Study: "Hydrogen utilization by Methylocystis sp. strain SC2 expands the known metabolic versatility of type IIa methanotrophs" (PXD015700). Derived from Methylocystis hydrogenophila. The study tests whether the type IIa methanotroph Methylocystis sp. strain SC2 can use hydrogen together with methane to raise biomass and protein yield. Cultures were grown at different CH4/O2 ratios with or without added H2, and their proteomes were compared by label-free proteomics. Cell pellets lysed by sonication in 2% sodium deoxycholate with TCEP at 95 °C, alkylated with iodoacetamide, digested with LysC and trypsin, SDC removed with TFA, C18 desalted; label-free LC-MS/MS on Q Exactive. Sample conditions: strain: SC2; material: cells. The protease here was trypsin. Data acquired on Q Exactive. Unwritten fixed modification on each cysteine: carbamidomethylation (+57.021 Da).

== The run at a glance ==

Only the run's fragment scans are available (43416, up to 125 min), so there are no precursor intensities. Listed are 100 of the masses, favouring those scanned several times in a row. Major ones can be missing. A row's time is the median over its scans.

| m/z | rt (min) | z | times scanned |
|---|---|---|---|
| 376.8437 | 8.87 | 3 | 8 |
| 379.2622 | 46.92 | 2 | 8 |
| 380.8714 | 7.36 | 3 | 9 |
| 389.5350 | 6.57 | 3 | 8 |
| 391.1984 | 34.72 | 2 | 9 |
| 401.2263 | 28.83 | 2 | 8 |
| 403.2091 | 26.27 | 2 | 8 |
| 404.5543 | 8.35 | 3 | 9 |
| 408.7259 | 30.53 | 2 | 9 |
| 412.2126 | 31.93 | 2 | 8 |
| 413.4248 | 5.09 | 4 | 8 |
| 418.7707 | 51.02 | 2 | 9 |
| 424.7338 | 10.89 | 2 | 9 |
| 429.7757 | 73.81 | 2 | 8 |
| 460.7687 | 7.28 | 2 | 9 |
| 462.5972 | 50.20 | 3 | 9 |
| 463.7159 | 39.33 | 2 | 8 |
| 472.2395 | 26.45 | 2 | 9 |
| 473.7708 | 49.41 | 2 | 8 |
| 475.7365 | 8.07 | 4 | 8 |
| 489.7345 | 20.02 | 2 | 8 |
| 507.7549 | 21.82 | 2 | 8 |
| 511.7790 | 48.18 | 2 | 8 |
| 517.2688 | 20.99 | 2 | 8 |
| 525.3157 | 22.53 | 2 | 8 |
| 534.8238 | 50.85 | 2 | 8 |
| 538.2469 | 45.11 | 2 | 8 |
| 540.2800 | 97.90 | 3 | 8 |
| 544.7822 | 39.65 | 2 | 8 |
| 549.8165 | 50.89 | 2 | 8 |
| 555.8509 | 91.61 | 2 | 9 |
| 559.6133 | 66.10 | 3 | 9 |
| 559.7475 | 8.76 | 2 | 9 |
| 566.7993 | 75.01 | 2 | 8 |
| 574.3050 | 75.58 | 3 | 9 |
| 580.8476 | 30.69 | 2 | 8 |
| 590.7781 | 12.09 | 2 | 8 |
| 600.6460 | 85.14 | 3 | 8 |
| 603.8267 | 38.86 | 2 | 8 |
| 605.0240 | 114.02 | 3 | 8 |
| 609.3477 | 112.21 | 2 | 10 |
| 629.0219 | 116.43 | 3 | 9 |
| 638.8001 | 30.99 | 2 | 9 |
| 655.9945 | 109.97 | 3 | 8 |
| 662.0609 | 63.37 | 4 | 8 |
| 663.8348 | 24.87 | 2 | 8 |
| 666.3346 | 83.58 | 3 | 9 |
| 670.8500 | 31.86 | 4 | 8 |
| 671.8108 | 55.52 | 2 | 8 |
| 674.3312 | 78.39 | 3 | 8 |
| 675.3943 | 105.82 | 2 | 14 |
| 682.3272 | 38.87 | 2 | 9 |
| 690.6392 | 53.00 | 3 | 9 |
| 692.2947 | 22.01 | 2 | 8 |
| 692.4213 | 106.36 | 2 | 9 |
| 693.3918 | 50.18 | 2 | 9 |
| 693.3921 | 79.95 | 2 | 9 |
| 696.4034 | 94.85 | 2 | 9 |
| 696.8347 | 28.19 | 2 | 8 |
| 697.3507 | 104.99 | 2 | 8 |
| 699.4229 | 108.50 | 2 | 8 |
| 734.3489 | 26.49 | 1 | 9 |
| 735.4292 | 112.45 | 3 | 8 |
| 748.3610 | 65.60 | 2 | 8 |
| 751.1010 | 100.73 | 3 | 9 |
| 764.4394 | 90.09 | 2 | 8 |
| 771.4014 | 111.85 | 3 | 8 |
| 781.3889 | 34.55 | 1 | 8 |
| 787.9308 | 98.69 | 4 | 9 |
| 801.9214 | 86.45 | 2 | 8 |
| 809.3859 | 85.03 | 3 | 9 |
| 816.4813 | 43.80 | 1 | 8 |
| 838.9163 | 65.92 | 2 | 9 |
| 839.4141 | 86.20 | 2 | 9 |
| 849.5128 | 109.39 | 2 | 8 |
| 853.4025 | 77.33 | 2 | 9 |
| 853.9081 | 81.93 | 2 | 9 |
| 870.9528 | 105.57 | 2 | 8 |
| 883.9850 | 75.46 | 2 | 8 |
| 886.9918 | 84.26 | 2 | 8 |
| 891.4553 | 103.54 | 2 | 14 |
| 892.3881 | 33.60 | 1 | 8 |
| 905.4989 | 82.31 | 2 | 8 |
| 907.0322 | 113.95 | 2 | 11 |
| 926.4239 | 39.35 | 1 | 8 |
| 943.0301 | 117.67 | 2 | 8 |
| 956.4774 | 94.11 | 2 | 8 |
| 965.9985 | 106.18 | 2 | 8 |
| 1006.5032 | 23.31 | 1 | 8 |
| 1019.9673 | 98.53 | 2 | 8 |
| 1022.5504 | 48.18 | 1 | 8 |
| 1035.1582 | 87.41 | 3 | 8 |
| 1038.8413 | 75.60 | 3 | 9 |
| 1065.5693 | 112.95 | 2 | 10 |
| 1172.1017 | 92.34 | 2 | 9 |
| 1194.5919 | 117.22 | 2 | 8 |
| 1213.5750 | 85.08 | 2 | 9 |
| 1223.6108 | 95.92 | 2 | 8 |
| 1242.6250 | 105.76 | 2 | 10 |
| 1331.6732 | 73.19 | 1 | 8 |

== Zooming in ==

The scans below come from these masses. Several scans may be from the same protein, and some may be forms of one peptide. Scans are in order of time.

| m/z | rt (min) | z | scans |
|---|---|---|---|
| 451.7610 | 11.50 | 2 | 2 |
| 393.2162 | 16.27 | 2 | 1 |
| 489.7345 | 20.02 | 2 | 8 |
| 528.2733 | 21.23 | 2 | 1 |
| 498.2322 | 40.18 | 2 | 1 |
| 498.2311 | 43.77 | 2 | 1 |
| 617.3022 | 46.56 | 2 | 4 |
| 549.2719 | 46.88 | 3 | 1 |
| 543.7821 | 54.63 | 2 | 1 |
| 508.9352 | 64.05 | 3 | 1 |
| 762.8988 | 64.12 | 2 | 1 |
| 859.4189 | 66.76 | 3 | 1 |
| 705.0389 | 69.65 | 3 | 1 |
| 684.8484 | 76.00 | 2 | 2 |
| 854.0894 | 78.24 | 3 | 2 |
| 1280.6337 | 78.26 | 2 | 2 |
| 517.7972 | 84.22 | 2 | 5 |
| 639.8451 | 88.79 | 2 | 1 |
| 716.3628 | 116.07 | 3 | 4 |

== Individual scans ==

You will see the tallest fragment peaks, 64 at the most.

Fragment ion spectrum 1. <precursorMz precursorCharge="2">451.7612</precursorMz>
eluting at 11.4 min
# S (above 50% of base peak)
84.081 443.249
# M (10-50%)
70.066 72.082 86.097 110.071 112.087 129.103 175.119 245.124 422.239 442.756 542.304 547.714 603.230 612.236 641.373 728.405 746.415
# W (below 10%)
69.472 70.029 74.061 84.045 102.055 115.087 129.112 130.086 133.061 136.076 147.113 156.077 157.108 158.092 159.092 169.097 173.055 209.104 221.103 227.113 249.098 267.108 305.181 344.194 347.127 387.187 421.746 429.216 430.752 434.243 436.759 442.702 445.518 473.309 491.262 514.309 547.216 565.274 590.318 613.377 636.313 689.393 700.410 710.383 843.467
Putative IDs:
1) RGGSAIVSR | confident, 99%
Fragment matches: V immonium at 72.082; L/I immonium at 86.097; R-NH3 immonium at 112.087; a1 at 129.112; y1-H2O at 157.108; y1-NH3 at 158.092; y1 at 175.119; y2-NH3 at 245.124; y3-NH3 at 344.194; b5 at 429.216; p-H2O++ at 442.756; p-NH3++ at 443.249; a6 at 514.309; b6 at 542.304; a7 at 613.377; b7 at 641.373; y7 at 689.393; a8 at 700.410; b8 at 728.405; y8 at 746.415

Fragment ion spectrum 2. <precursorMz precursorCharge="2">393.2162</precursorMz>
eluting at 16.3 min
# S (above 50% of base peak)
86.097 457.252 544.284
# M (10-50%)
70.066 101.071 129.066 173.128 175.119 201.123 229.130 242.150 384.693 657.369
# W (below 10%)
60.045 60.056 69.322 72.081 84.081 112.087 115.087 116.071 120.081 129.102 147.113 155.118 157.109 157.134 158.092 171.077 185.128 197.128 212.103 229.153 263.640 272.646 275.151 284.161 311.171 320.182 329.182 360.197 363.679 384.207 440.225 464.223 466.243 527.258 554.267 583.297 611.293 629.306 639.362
Putative IDs:
1) GALSPNAR | confident, 98%
Fragment matches: S immonium at 60.045; P immonium at 70.066; L/I immonium at 86.097; a2 at 101.071; R-NH3 immonium at 112.087; b2 at 129.066; y1-H2O at 157.109; internal-AL-CO at 157.134; y1-NH3 at 158.092; internal-LS-CO at 173.128; y1 at 175.119; internal-AL at 185.128; internal-LS at 201.123; internal-PN at 212.103; y4++ at 229.130; b3 at 242.150; y5-H2O++ at 263.640; y5++ at 272.646; b4-H2O at 311.171; y6-H2O++ at 320.182; b4 at 329.182; y3 at 360.197; y4-NH3 at 440.225; y4 at 457.252; y5-NH3 at 527.258; y5 at 544.284; y6-H2O at 639.362; y6 at 657.369

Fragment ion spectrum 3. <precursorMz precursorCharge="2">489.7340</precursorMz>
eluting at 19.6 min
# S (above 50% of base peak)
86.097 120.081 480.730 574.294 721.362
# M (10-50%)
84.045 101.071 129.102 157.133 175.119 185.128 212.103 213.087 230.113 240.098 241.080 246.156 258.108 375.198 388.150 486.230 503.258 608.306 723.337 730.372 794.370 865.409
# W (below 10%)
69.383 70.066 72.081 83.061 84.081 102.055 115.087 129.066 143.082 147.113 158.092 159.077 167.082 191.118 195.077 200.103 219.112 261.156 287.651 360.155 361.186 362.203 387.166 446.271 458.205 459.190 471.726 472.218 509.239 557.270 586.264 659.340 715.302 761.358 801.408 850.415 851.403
Putative IDs:
1) QEFAQEAR | confident, 99%
Fragment matches: E-H2O immonium at 84.045; a1 at 101.071; E immonium at 102.055; F immonium at 120.081; y1-NH3 at 158.092; y1 at 175.119; internal-FA-CO at 191.118; internal-AQ at 200.103; internal-FA at 219.112; a2 at 230.113; b2-H2O at 240.098; b2-NH3 at 241.080; y2 at 246.156; b2 at 258.108; y5++ at 287.651; y6++ at 361.186; y3 at 375.198; b3-H2O at 387.166; b3-NH3 at 388.150; b4-H2O at 458.205; b4-NH3 at 459.190; p-H2O++ at 480.730; y4-NH3 at 486.230; y4 at 503.258; y5-NH3 at 557.270; y5 at 574.294; b5-H2O at 586.264; b6-H2O at 715.302; y6 at 721.362; y7 at 850.415

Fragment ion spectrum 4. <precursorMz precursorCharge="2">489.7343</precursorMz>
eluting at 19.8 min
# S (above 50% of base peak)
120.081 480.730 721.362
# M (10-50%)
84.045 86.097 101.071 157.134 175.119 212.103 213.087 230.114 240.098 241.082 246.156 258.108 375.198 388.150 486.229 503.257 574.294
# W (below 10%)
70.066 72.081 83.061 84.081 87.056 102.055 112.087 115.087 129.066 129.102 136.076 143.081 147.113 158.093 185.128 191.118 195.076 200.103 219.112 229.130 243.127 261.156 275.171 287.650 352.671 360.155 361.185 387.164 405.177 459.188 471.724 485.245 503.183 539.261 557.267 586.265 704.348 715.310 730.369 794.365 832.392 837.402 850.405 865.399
The same precursor as scan 3 and at about the same time. Recurring here: scan 3's y2, y3, y4, y5, y5++, y6, y6++ and y7.
Putative IDs:
1) QEFAQEAR | confident, 99%
Fragment matches: E-H2O immonium at 84.045; a1 at 101.071; E immonium at 102.055; R-NH3 immonium at 112.087; F immonium at 120.081; y1-NH3 at 158.093; y1 at 175.119; internal-FA-CO at 191.118; internal-AQ at 200.103; internal-FA at 219.112; y2-NH3 at 229.130; a2 at 230.114; b2-H2O at 240.098; b2-NH3 at 241.082; y4-H2O++ at 243.127; y2 at 246.156; b2 at 258.108; y5++ at 287.650; y6-NH3++ at 352.671; y6++ at 361.185; y3 at 375.198; b3-H2O at 387.164; b3-NH3 at 388.150; b3 at 405.177; b4-NH3 at 459.188; p-H2O++ at 480.730; y4-H2O at 485.245; y4-NH3 at 486.229; y4 at 503.257; y5-NH3 at 557.267; y5 at 574.294; b5-H2O at 586.265; b6-H2O at 715.310; y6 at 721.362; y7-H2O at 832.392; y7 at 850.405

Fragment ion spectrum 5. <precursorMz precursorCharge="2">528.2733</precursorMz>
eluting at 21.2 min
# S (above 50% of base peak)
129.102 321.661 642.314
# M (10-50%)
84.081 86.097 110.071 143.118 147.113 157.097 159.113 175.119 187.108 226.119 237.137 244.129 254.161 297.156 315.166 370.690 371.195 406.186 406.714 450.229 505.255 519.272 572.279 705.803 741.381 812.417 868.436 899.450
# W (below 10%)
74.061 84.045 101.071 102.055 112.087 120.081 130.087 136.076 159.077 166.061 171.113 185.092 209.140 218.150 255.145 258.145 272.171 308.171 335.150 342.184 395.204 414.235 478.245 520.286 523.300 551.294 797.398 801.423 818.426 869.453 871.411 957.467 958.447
Putative IDs:
1) GVSAVHVACR | confident, 99%
Fragment matches: H immonium at 110.071; R-NH3 immonium at 112.087; a2 at 129.102; internal-AV-CO at 143.118; b2 at 157.097; internal-SA at 159.077; internal-VS-CO at 159.113; internal-AV at 171.113; y1 at 175.119; internal-VS at 187.108; internal-VH-CO at 209.140; b3-H2O at 226.119; internal-VH at 237.137; b3 at 244.129; internal-VSA at 258.145; b4-H2O at 297.156; internal-AVH at 308.171; b4 at 315.166; y5++ at 321.661; y2 at 335.150; y6++ at 371.195; internal-SAVH at 395.204; y3 at 406.186; y7++ at 406.714; b5 at 414.235; y8++ at 450.229; y4 at 505.255; p-H2O++ at 519.272; a6 at 523.300; b6 at 551.294; y5 at 642.314; y6 at 741.381; y7 at 812.417; y8 at 899.450

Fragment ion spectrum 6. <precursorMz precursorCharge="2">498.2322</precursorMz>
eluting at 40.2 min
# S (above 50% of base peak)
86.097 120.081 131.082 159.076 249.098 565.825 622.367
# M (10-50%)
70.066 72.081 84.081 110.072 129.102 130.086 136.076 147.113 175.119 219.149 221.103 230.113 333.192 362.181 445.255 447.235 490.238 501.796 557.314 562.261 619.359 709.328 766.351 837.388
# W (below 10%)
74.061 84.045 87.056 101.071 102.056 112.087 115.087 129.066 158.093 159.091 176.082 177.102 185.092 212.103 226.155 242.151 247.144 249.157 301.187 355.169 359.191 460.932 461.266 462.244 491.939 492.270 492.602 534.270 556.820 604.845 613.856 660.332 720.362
Putative IDs:
1) SAAGFDNWK | confident, 99%
Fragment matches: K-NH3 immonium at 84.081; N immonium at 87.056; F immonium at 120.081; y1-H2O at 129.102; y1-NH3 at 130.086; a2 at 131.082; y1 at 147.113; b2 at 159.076; W immonium at 159.091; b3-H2O at 212.103; b3 at 230.113; y2 at 333.192; y5++ at 355.169; y3 at 447.235; y4 at 562.261; y5 at 709.328; y6 at 766.351; y7 at 837.388

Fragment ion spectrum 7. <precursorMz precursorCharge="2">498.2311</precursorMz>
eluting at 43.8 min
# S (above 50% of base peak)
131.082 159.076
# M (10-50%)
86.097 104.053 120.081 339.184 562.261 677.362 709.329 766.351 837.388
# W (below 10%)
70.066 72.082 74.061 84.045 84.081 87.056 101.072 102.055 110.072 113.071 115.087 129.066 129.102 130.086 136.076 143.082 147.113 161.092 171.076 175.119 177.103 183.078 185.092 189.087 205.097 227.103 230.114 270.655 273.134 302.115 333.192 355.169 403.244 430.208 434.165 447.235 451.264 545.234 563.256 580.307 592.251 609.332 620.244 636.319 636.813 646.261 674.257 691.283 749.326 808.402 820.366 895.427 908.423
Same precursor as scan 6, but 4 min later. Shared peaks include scan 6's y1, y2, y3, y4, y5, y5++, y6 and y7.
Putative IDs:
1) SAAGFDNWK | confident, 99%
Fragment matches: K-NH3 immonium at 84.081; N immonium at 87.056; internal-AG-CO at 101.072; internal-AA-CO at 115.087; F immonium at 120.081; internal-AG at 129.066; y1-H2O at 129.102; y1-NH3 at 130.086; a2 at 131.082; internal-AA at 143.082; y1 at 147.113; b2 at 159.076; internal-GF-CO at 177.103; internal-GF at 205.097; b3 at 230.114; y2 at 333.192; y5++ at 355.169; y3-NH3 at 430.208; internal-GFDN at 434.165; y3 at 447.235; y4-NH3 at 545.234; y4 at 562.261; y5 at 709.329; y6-NH3 at 749.326; y6 at 766.351; y7-NH3 at 820.366; y7 at 837.388; y8 at 908.423
Another precursor seems to contribute: TSMPEYIR/2 at m/z 498.74, with y1 at 175.119; b2 at 189.087; y3 at 451.264; y4 at 580.307; y5 at 677.362; y6 at 808.402; y7 at 895.427

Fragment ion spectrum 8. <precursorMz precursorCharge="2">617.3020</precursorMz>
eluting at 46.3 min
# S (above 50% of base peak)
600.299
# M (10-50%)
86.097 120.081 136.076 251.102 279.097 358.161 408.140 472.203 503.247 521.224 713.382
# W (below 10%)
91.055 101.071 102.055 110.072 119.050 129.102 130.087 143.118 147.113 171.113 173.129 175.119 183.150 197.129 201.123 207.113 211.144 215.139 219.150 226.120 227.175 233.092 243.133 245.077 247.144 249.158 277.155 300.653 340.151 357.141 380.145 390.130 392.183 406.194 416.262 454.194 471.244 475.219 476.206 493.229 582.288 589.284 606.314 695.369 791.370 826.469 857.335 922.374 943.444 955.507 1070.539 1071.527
Putative IDs: none found

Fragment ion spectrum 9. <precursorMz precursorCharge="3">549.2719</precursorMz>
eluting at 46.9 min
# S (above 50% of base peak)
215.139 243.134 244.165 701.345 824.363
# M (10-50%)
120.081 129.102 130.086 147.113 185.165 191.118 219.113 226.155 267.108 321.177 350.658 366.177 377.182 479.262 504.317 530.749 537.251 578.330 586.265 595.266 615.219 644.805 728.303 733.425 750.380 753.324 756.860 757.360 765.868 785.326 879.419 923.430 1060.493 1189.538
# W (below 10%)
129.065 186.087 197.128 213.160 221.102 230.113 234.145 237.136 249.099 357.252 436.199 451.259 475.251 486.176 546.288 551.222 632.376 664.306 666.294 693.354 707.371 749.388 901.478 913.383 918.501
Putative IDs:
1) GSM(ox)HGEIGQTQFLPK | confident, 99%
Fragment matches: F immonium at 120.081; y1-H2O at 129.102; y1-NH3 at 130.086; y1 at 147.113; y2-H2O at 226.155; y2 at 244.165; y3 at 357.252; internal-TQF at 377.182; b5 at 486.176; y4 at 504.317; b6-CH4SO at 551.222; b6 at 615.219; y5 at 632.376; b7-CH4SO at 664.306; b7 at 728.303; y6 at 733.425; b8 at 785.326; y8-NH3 at 901.478; b9 at 913.383; y8 at 918.501
Another precursor seems to contribute: LELVEHVASETDSSK/3 at m/z 548.61, with y2 at 234.145; b2 at 243.134; y3 at 321.177; y5 at 537.251; y6 at 666.294; y7 at 753.324; y8 at 824.363; y9 at 923.430; y10 at 1060.493; y11 at 1189.538

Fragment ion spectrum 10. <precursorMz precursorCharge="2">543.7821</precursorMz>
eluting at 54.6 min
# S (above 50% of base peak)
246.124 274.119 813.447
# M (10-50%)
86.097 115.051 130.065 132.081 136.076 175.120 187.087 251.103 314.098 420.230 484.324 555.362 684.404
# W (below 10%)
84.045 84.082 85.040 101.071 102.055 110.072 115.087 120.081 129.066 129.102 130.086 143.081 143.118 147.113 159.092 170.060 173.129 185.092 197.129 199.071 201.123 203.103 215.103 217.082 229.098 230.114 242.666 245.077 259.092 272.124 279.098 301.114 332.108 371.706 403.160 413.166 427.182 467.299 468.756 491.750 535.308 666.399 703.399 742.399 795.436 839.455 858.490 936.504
Putative IDs:
1) SWEEAPVIR | confident, 99%
Fragment matches: E-H2O immonium at 84.045; L/I immonium at 86.097; E immonium at 102.055; W immonium at 159.092; y1 at 175.120; internal-PV at 197.129; y4++ at 242.666; a2 at 246.124; internal-EE at 259.092; b2 at 274.119; b3 at 403.160; internal-EEAP at 427.182; y4-NH3 at 467.299; y4 at 484.324; y8-NH3++ at 491.750; y5 at 555.362; y6-H2O at 666.399; y6 at 684.404; y7-H2O at 795.436; y7 at 813.447

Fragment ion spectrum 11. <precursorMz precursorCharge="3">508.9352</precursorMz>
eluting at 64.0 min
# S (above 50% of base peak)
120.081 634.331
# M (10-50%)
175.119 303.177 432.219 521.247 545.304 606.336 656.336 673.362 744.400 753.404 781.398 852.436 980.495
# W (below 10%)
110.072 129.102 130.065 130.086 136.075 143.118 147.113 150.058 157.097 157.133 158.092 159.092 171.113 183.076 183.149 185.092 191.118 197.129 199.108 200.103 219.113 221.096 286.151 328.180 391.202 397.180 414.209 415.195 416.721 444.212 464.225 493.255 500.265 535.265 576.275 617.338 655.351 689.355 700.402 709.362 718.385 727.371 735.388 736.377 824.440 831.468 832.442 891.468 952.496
Putative IDs:
1) RSYGGLFAQIEQR | confident, 99%
Fragment matches: F immonium at 120.081; Y immonium at 136.075; internal-GL-CO at 143.118; y1-NH3 at 158.092; internal-GL at 171.113; y1 at 175.119; internal-FA-CO at 191.118; internal-AQ at 200.103; internal-FA at 219.113; y2-NH3 at 286.151; y2 at 303.177; y5-H2O++ at 328.180; b7++ at 391.202; y3-H2O at 414.209; y3-NH3 at 415.195; y3 at 432.219; b4 at 464.225; a5 at 493.255; b5 at 521.247; y4 at 545.304; a6 at 606.336; b6 at 634.331; y5-H2O at 655.351; y5-NH3 at 656.336; y5 at 673.362; y6-NH3 at 727.371; y6 at 744.400; a7 at 753.404; b7 at 781.398; a8 at 824.440; b8 at 852.436; y7 at 891.468; a9 at 952.496; b9 at 980.495

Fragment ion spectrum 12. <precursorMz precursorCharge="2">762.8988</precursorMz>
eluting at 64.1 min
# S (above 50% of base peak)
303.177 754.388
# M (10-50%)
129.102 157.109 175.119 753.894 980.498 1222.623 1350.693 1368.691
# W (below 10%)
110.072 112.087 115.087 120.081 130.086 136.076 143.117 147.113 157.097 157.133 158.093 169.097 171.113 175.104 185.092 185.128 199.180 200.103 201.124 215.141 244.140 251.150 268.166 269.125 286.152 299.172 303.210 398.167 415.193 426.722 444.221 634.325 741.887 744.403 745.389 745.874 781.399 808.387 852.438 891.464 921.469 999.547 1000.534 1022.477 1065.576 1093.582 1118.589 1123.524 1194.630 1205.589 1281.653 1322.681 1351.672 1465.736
The same neutral mass as scan 11, at another charge and at about the same time. The peaks in common include that scan's b6, b7, b8, b9, y1, y2, y6 and y7.
Putative IDs:
1) RSYGGLFAQIEQR | confident, 99%
Fragment matches: R-NH3 immonium at 112.087; F immonium at 120.081; Y immonium at 136.076; internal-GL-CO at 143.117; y1-H2O at 157.109; y1-NH3 at 158.093; internal-GL at 171.113; y1 at 175.119; internal-AQ at 200.103; b2 at 244.140; y2-NH3 at 286.152; y2 at 303.177; y3-NH3 at 415.193; b8++ at 426.722; b6 at 634.325; y6 at 744.403; p-H2O++ at 753.894; p-NH3++ at 754.388; b7 at 781.399; b8 at 852.438; y7 at 891.464; b9 at 980.498; b10 at 1093.582; y10 at 1118.589; a11 at 1194.630; b11-NH3 at 1205.589; b11 at 1222.623; y11 at 1281.653; a12 at 1322.681; b12 at 1350.693; y12-NH3 at 1351.672; y12 at 1368.691

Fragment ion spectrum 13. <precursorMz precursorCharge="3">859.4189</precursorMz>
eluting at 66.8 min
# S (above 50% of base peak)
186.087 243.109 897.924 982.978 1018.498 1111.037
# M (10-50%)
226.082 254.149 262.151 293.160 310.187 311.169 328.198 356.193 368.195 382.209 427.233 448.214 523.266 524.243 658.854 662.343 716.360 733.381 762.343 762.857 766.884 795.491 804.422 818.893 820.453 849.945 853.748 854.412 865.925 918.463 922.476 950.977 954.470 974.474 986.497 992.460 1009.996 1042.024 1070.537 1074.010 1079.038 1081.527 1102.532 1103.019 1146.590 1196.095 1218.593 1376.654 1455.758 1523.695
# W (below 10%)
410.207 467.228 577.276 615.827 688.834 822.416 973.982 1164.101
Putative IDs:
1) GQGIGQAGISALM(ox)GTHYNAATISADR | confident, 99%
Fragment matches: b2 at 186.087; b3-NH3 at 226.082; b3 at 243.109; a4 at 328.198; b4 at 356.193; y4 at 448.214; b6-H2O at 523.266; b6-NH3 at 524.243; y6 at 662.343; y13++ at 688.834; y7-NH3 at 716.360; y7 at 733.381; y14++ at 762.343; y8 at 804.422; y15++ at 818.893; y16-CH4SO++ at 822.416; p-NH3+++ at 853.748; y16++ at 854.412; y17-CH4SO++ at 865.925; y17++ at 897.924; y9 at 918.463; b11-H2O at 922.476; y19-CH4SO++ at 950.977; y18++ at 954.470; y19-H2O++ at 973.982; y19-NH3++ at 974.474; y19++ at 982.978; y20-CH4SO++ at 986.497; y20++ at 1018.498; y21-NH3++ at 1074.010; y22-CH4SO++ at 1079.038; y10 at 1081.527; y22-NH3++ at 1102.532; y22++ at 1111.037; y24++ at 1196.095; y11 at 1218.593; y13 at 1376.654; y14 at 1523.695

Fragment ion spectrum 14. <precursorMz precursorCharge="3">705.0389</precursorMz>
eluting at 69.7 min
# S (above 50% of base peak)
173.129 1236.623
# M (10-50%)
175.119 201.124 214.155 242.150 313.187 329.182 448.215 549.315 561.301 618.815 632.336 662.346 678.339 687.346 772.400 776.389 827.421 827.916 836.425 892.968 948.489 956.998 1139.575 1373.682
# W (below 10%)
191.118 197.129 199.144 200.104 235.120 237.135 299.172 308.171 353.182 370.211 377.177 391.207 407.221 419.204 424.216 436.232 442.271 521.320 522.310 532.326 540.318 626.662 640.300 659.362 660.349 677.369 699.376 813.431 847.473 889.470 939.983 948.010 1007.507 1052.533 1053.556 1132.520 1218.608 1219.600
Putative IDs:
1) SLQIQAVHPSYINTIASDR | confident, 99%
Fragment matches: a2 at 173.129; y1 at 175.119; internal-QA at 200.104; b2 at 201.124; internal-LQ-CO at 214.155; internal-HP at 235.120; internal-VH at 237.135; internal-LQ at 242.150; internal-QAV at 299.172; internal-AVH at 308.171; internal-IQA at 313.187; b3 at 329.182; internal-QIQ at 370.211; y3 at 377.177; y8-H2O++ at 436.232; b4 at 442.271; y4 at 448.215; y5 at 561.301; y11++ at 618.815; y6 at 662.346; y12-H2O++ at 678.339; y12++ at 687.346; y14++ at 772.400; y7 at 776.389; y15-H2O++ at 827.421; y15-NH3++ at 827.916; y15++ at 836.425; y8 at 889.470; y16++ at 892.968; y17-NH3++ at 948.489; y17++ at 956.998; y9 at 1052.533; y10 at 1139.575; y11-H2O at 1218.608; y11-NH3 at 1219.600; y11 at 1236.623; y12 at 1373.682

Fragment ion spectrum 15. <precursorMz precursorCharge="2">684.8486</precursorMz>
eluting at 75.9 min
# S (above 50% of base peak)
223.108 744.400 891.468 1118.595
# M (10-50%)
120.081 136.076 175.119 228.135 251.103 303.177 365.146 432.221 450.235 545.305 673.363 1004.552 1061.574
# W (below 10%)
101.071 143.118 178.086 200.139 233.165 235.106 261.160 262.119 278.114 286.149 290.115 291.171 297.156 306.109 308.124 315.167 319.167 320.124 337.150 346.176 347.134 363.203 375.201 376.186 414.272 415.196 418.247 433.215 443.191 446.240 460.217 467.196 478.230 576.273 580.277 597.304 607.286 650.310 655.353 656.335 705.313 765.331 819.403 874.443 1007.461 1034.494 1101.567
Relative to scan 12, this peptide measures about 156.10 Da lighter. Shared peaks include that scan's y1, y2, y6, y7 and y10. Shifted by that mass: scan 12's b6 to 478.230 (b5 here).
Putative IDs:
1) SYGGLFAQIEQR | confident, 99%
Fragment matches: Q immonium at 101.071; F immonium at 120.081; Y immonium at 136.076; y1 at 175.119; a2 at 223.108; internal-GGL at 228.135; internal-LF-CO at 233.165; b2 at 251.103; internal-LF at 261.160; internal-YGG at 278.114; y2-NH3 at 286.149; b3-H2O at 290.115; y2 at 303.177; b3 at 308.124; a4 at 337.150; b4-H2O at 347.134; b4 at 365.146; internal-GGLF at 375.201; y3-NH3 at 415.196; y3 at 432.221; y7++ at 446.240; a5 at 450.235; b5-H2O at 460.217; b5 at 478.230; y4 at 545.305; b6-H2O at 607.286; y5-H2O at 655.353; y5-NH3 at 656.335; y5 at 673.363; y6 at 744.400; y7-NH3 at 874.443; y7 at 891.468; y8 at 1004.552; y9 at 1061.574; y10-NH3 at 1101.567; y10 at 1118.595

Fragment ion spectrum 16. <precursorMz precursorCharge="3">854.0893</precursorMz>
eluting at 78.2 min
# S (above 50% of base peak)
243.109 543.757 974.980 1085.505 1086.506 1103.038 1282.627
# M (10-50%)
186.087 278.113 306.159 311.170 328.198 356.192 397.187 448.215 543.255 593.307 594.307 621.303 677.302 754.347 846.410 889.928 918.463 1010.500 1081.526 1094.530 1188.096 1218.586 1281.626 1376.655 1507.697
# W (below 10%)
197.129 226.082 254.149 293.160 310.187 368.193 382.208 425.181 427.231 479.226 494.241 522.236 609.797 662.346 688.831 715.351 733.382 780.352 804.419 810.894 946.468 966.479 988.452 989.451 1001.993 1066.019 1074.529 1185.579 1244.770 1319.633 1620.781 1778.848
Against scan 13, the neutral mass is about 15.99 Da lighter. The peaks in common include that scan's y6, y7, y8, y9, y10, y11, y13 and y13++. Moved by the same mass, divided by the ion's charge: scan 13's y14 to 1507.697, y14++ to 754.347, y15++ to 810.894, y16++ to 846.410, y17++ to 889.928.
Putative IDs:
1) GQGIGQAGISALMGTHYNAATISADR | confident, 99%
Fragment matches: b2 at 186.087; b3-NH3 at 226.082; b3 at 243.109; a4 at 328.198; b4 at 356.192; y4 at 448.215; y11++ at 609.797; y6 at 662.346; y13++ at 688.831; y7 at 733.382; y14++ at 754.347; y8 at 804.419; y15++ at 810.894; y16++ at 846.410; y17++ at 889.928; y9 at 918.463; y18++ at 946.468; y19++ at 974.980; y20-NH3++ at 1001.993; y20++ at 1010.500; y21-NH3++ at 1066.019; y21++ at 1074.529; y10 at 1081.526; y22-NH3++ at 1094.530; y22++ at 1103.038; y24++ at 1188.096; y11 at 1218.586; y12 at 1319.633; y13 at 1376.655; y14 at 1507.697; y15 at 1620.781; y17 at 1778.848
Another precursor seems to contribute: GGYFPVPPVDAGQDMR/2 at m/z 853.40, with b3 at 278.113; y2 at 306.159; b4 at 425.181; b5 at 522.236; b6 at 621.303; y6 at 677.302; y9 at 988.452; y10 at 1085.505; y12 at 1281.626

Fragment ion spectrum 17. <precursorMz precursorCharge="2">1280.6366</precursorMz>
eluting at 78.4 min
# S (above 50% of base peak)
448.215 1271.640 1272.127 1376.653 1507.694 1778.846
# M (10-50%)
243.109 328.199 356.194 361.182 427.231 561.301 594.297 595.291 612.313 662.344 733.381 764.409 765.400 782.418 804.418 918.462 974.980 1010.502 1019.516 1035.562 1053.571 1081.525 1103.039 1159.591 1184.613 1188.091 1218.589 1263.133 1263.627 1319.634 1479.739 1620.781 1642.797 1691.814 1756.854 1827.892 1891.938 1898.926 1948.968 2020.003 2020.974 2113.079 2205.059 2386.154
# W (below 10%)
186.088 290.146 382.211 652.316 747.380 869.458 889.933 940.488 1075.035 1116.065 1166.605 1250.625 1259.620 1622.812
The same neutral mass as scan 16, at another charge and at about the same time. The peaks in common include that scan's y14, y15, y17, y17++, y19++, y20++, y22++ and y24++.
Putative IDs:
1) GQGIGQAGISALMGTHYNAATISADR | confident, 99%
Fragment matches: b2 at 186.088; b3 at 243.109; y2 at 290.146; a4 at 328.199; b4 at 356.194; y3 at 361.182; y4 at 448.215; y5 at 561.301; b7-H2O at 594.297; b7-NH3 at 595.291; b7 at 612.313; b8-NH3 at 652.316; y6 at 662.344; y7 at 733.381; b9-H2O at 764.409; b9-NH3 at 765.400; b9 at 782.418; y8 at 804.418; b10 at 869.458; y17++ at 889.933; y9 at 918.462; b11 at 940.488; y19++ at 974.980; y20++ at 1010.502; b12-H2O at 1035.562; b12 at 1053.571; y10 at 1081.525; y22++ at 1103.039; y23++ at 1159.591; b13-H2O at 1166.605; b13 at 1184.613; y24++ at 1188.091; y11 at 1218.589; p-H2O++ at 1271.640; p-NH3++ at 1272.127; y12 at 1319.634; y13 at 1376.653; b16 at 1479.739; y14 at 1507.694; y15 at 1620.781; b17 at 1642.797; y16 at 1691.814; b18 at 1756.854; y17 at 1778.846; b19 at 1827.892; y18 at 1891.938; b20 at 1898.926; y19 at 1948.968; y20 at 2020.003; b22 at 2113.079; y22 at 2205.059; b25 at 2386.154

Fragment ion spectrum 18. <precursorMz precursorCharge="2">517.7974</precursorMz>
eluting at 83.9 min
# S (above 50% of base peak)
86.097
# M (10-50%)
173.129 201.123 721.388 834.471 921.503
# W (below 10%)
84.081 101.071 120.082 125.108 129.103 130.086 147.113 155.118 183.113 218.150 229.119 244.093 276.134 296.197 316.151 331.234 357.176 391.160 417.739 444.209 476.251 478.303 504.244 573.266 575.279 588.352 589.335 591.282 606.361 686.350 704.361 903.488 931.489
Putative IDs:
1) LSLDQFLAK | confident, 99%
Fragment matches: K-NH3 immonium at 84.081; L/I immonium at 86.097; Q immonium at 101.071; F immonium at 120.082; y1-H2O at 129.103; y1-NH3 at 130.086; y1 at 147.113; a2 at 173.129; b2-H2O at 183.113; b2 at 201.123; y2 at 218.150; internal-LD at 229.119; internal-DQ at 244.093; internal-QF at 276.134; b3-H2O at 296.197; internal-SLD at 316.151; y3 at 331.234; internal-LDQ at 357.176; internal-DQF at 391.160; y7++ at 417.739; internal-SLDQ at 444.209; y4 at 478.303; internal-LDQF at 504.244; y5-NH3 at 589.335; y5 at 606.361; b6-H2O at 686.350; b6 at 704.361; y6 at 721.388; y7 at 834.471; y8-H2O at 903.488; y8 at 921.503

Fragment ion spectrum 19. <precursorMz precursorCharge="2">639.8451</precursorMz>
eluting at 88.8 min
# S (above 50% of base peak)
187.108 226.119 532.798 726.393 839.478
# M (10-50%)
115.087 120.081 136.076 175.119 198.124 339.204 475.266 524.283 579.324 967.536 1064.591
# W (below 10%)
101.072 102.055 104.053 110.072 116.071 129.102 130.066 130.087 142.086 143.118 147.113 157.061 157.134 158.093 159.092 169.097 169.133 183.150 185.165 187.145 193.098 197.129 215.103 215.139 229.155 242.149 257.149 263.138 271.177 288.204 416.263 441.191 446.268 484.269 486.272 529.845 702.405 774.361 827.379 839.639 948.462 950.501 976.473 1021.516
Putative IDs:
1) DVPQLFYQLR | confident, 99%
Fragment matches: Q immonium at 101.072; F immonium at 120.081; Y immonium at 136.076; y1-NH3 at 158.093; internal-VP-CO at 169.133; y1 at 175.119; a2 at 187.108; internal-VP at 197.129; internal-PQ-CO at 198.124; b2 at 215.103; internal-PQ at 226.119; internal-QL at 242.149; y2-NH3 at 271.177; y2 at 288.204; internal-PQL at 339.204; y3 at 416.263; y7++ at 484.269; internal-PQLF at 486.272; y8-NH3++ at 524.283; y8++ at 532.798; y4 at 579.324; y5 at 726.393; y6 at 839.478; y7 at 967.536; y8 at 1064.591

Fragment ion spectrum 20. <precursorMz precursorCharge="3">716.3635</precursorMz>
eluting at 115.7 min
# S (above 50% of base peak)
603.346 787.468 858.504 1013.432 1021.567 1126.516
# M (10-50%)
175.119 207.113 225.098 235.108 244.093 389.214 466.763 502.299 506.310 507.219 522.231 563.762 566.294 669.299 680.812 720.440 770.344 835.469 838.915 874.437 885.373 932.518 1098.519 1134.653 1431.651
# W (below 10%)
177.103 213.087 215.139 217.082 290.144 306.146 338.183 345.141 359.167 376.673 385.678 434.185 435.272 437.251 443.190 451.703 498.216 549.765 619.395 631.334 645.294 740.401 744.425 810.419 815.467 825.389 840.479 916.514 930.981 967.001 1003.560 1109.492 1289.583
Putative IDs:
1) RSDYFTDQLYAALTLVDR | confident, 99%
Fragment matches: y1 at 175.119; internal-YA-CO at 207.113; internal-LT at 215.139; internal-TD at 217.082; internal-YA at 235.108; internal-DQ at 244.093; y2 at 290.144; internal-YAA at 306.146; internal-TDQ at 345.141; b3 at 359.167; b6-H2O++ at 376.673; b6++ at 385.678; y3 at 389.214; b7-H2O++ at 434.185; b7++ at 443.190; b8-H2O++ at 498.216; y4 at 502.299; b8++ at 507.219; b4 at 522.231; b9++ at 563.762; y5 at 603.346; b10++ at 645.294; b5 at 669.299; b11++ at 680.812; b6 at 770.344; y7 at 787.468; y8 at 858.504; b7 at 885.373; y9-H2O at 1003.560; b8 at 1013.432; y9 at 1021.567; a9 at 1098.519; b9-NH3 at 1109.492; b9 at 1126.516; y10 at 1134.653; b10 at 1289.583; b12 at 1431.651

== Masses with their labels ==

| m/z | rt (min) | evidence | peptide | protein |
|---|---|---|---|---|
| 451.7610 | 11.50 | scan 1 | RGGSAIVSR | Lytic murein transglycosylase (A0ABX6EFY6) |
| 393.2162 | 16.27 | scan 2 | GALSPNAR | a variant or close relative of Lytic murein transglycosylase (A0ABX6EFY6) |
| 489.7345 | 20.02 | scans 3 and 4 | QEFAQEAR | Lytic murein transglycosylase (A0ABX6EFY6) |
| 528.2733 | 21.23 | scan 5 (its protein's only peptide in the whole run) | GVSAVHVACR | Acetylornithine deacetylase (A0A9W6LSW7) (rests on one peptide) |
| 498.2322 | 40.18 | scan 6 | SAAGFDNWK | Lytic murein transglycosylase (A0ABX6EFY6) |
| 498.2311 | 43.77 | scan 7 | SAAGFDNWK | Lytic murein transglycosylase (A0ABX6EFY6) |
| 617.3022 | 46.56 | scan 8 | no label | - |
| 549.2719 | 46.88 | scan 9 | GSM(ox)HGEIGQTQFLPK | Lytic murein transglycosylase (A0ABX6EFY6) |
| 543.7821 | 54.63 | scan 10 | SWEEAPVIR | Twin-arginine translocation signal domain-containing protein (A0A3G8MBX6) |
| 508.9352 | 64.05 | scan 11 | RSYGGLFAQIEQR | Lytic murein transglycosylase (A0ABX6EFY6) |
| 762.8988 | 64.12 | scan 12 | RSYGGLFAQIEQR | Lytic murein transglycosylase (A0ABX6EFY6) |
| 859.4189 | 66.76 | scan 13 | GQGIGQAGISALM(ox)GTHYNAATISADR | a variant or close relative of Lytic murein transglycosylase (A0ABX6EFY6) |
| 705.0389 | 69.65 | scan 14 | SLQIQAVHPSYINTIASDR | Twin-arginine translocation signal domain-containing protein (A0A3G8MBX6) |
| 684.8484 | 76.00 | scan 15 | SYGGLFAQIEQR | Lytic murein transglycosylase (A0ABX6EFY6) |
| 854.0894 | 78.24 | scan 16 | GQGIGQAGISALMGTHYNAATISADR | a variant or close relative of Lytic murein transglycosylase (A0ABX6EFY6) |
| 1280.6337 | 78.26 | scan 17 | GQGIGQAGISALMGTHYNAATISADR | a variant or close relative of Lytic murein transglycosylase (A0ABX6EFY6) |
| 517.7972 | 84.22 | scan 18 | LSLDQFLAK | Lytic murein transglycosylase (A0ABX6EFY6) |
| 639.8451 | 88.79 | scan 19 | DVPQLFYQLR | Efflux RND transporter permease subunit (A0ABX6EGL9) |
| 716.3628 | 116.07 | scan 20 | RSDYFTDQLYAALTLVDR | Lytic murein transglycosylase (A0ABX6EFY6) |

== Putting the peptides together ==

- Scans 1, 2, 3, 4, 6, 7, 9, 11, 12, 13, 15, 16, 17, 18 and 20: 10 peptides of Lytic murein transglycosylase (F7D13_04875, A0ABX6EFY6, Methylocystis rosea) or of its close relatives.
- Scans 10 and 14: 2 peptides of Twin-arginine translocation signal domain-containing protein (EHO51_14870, A0A3G8MBX6, Methylocystis rosea). These scans cover residues 68-86 and 282-290 of its 331 residues.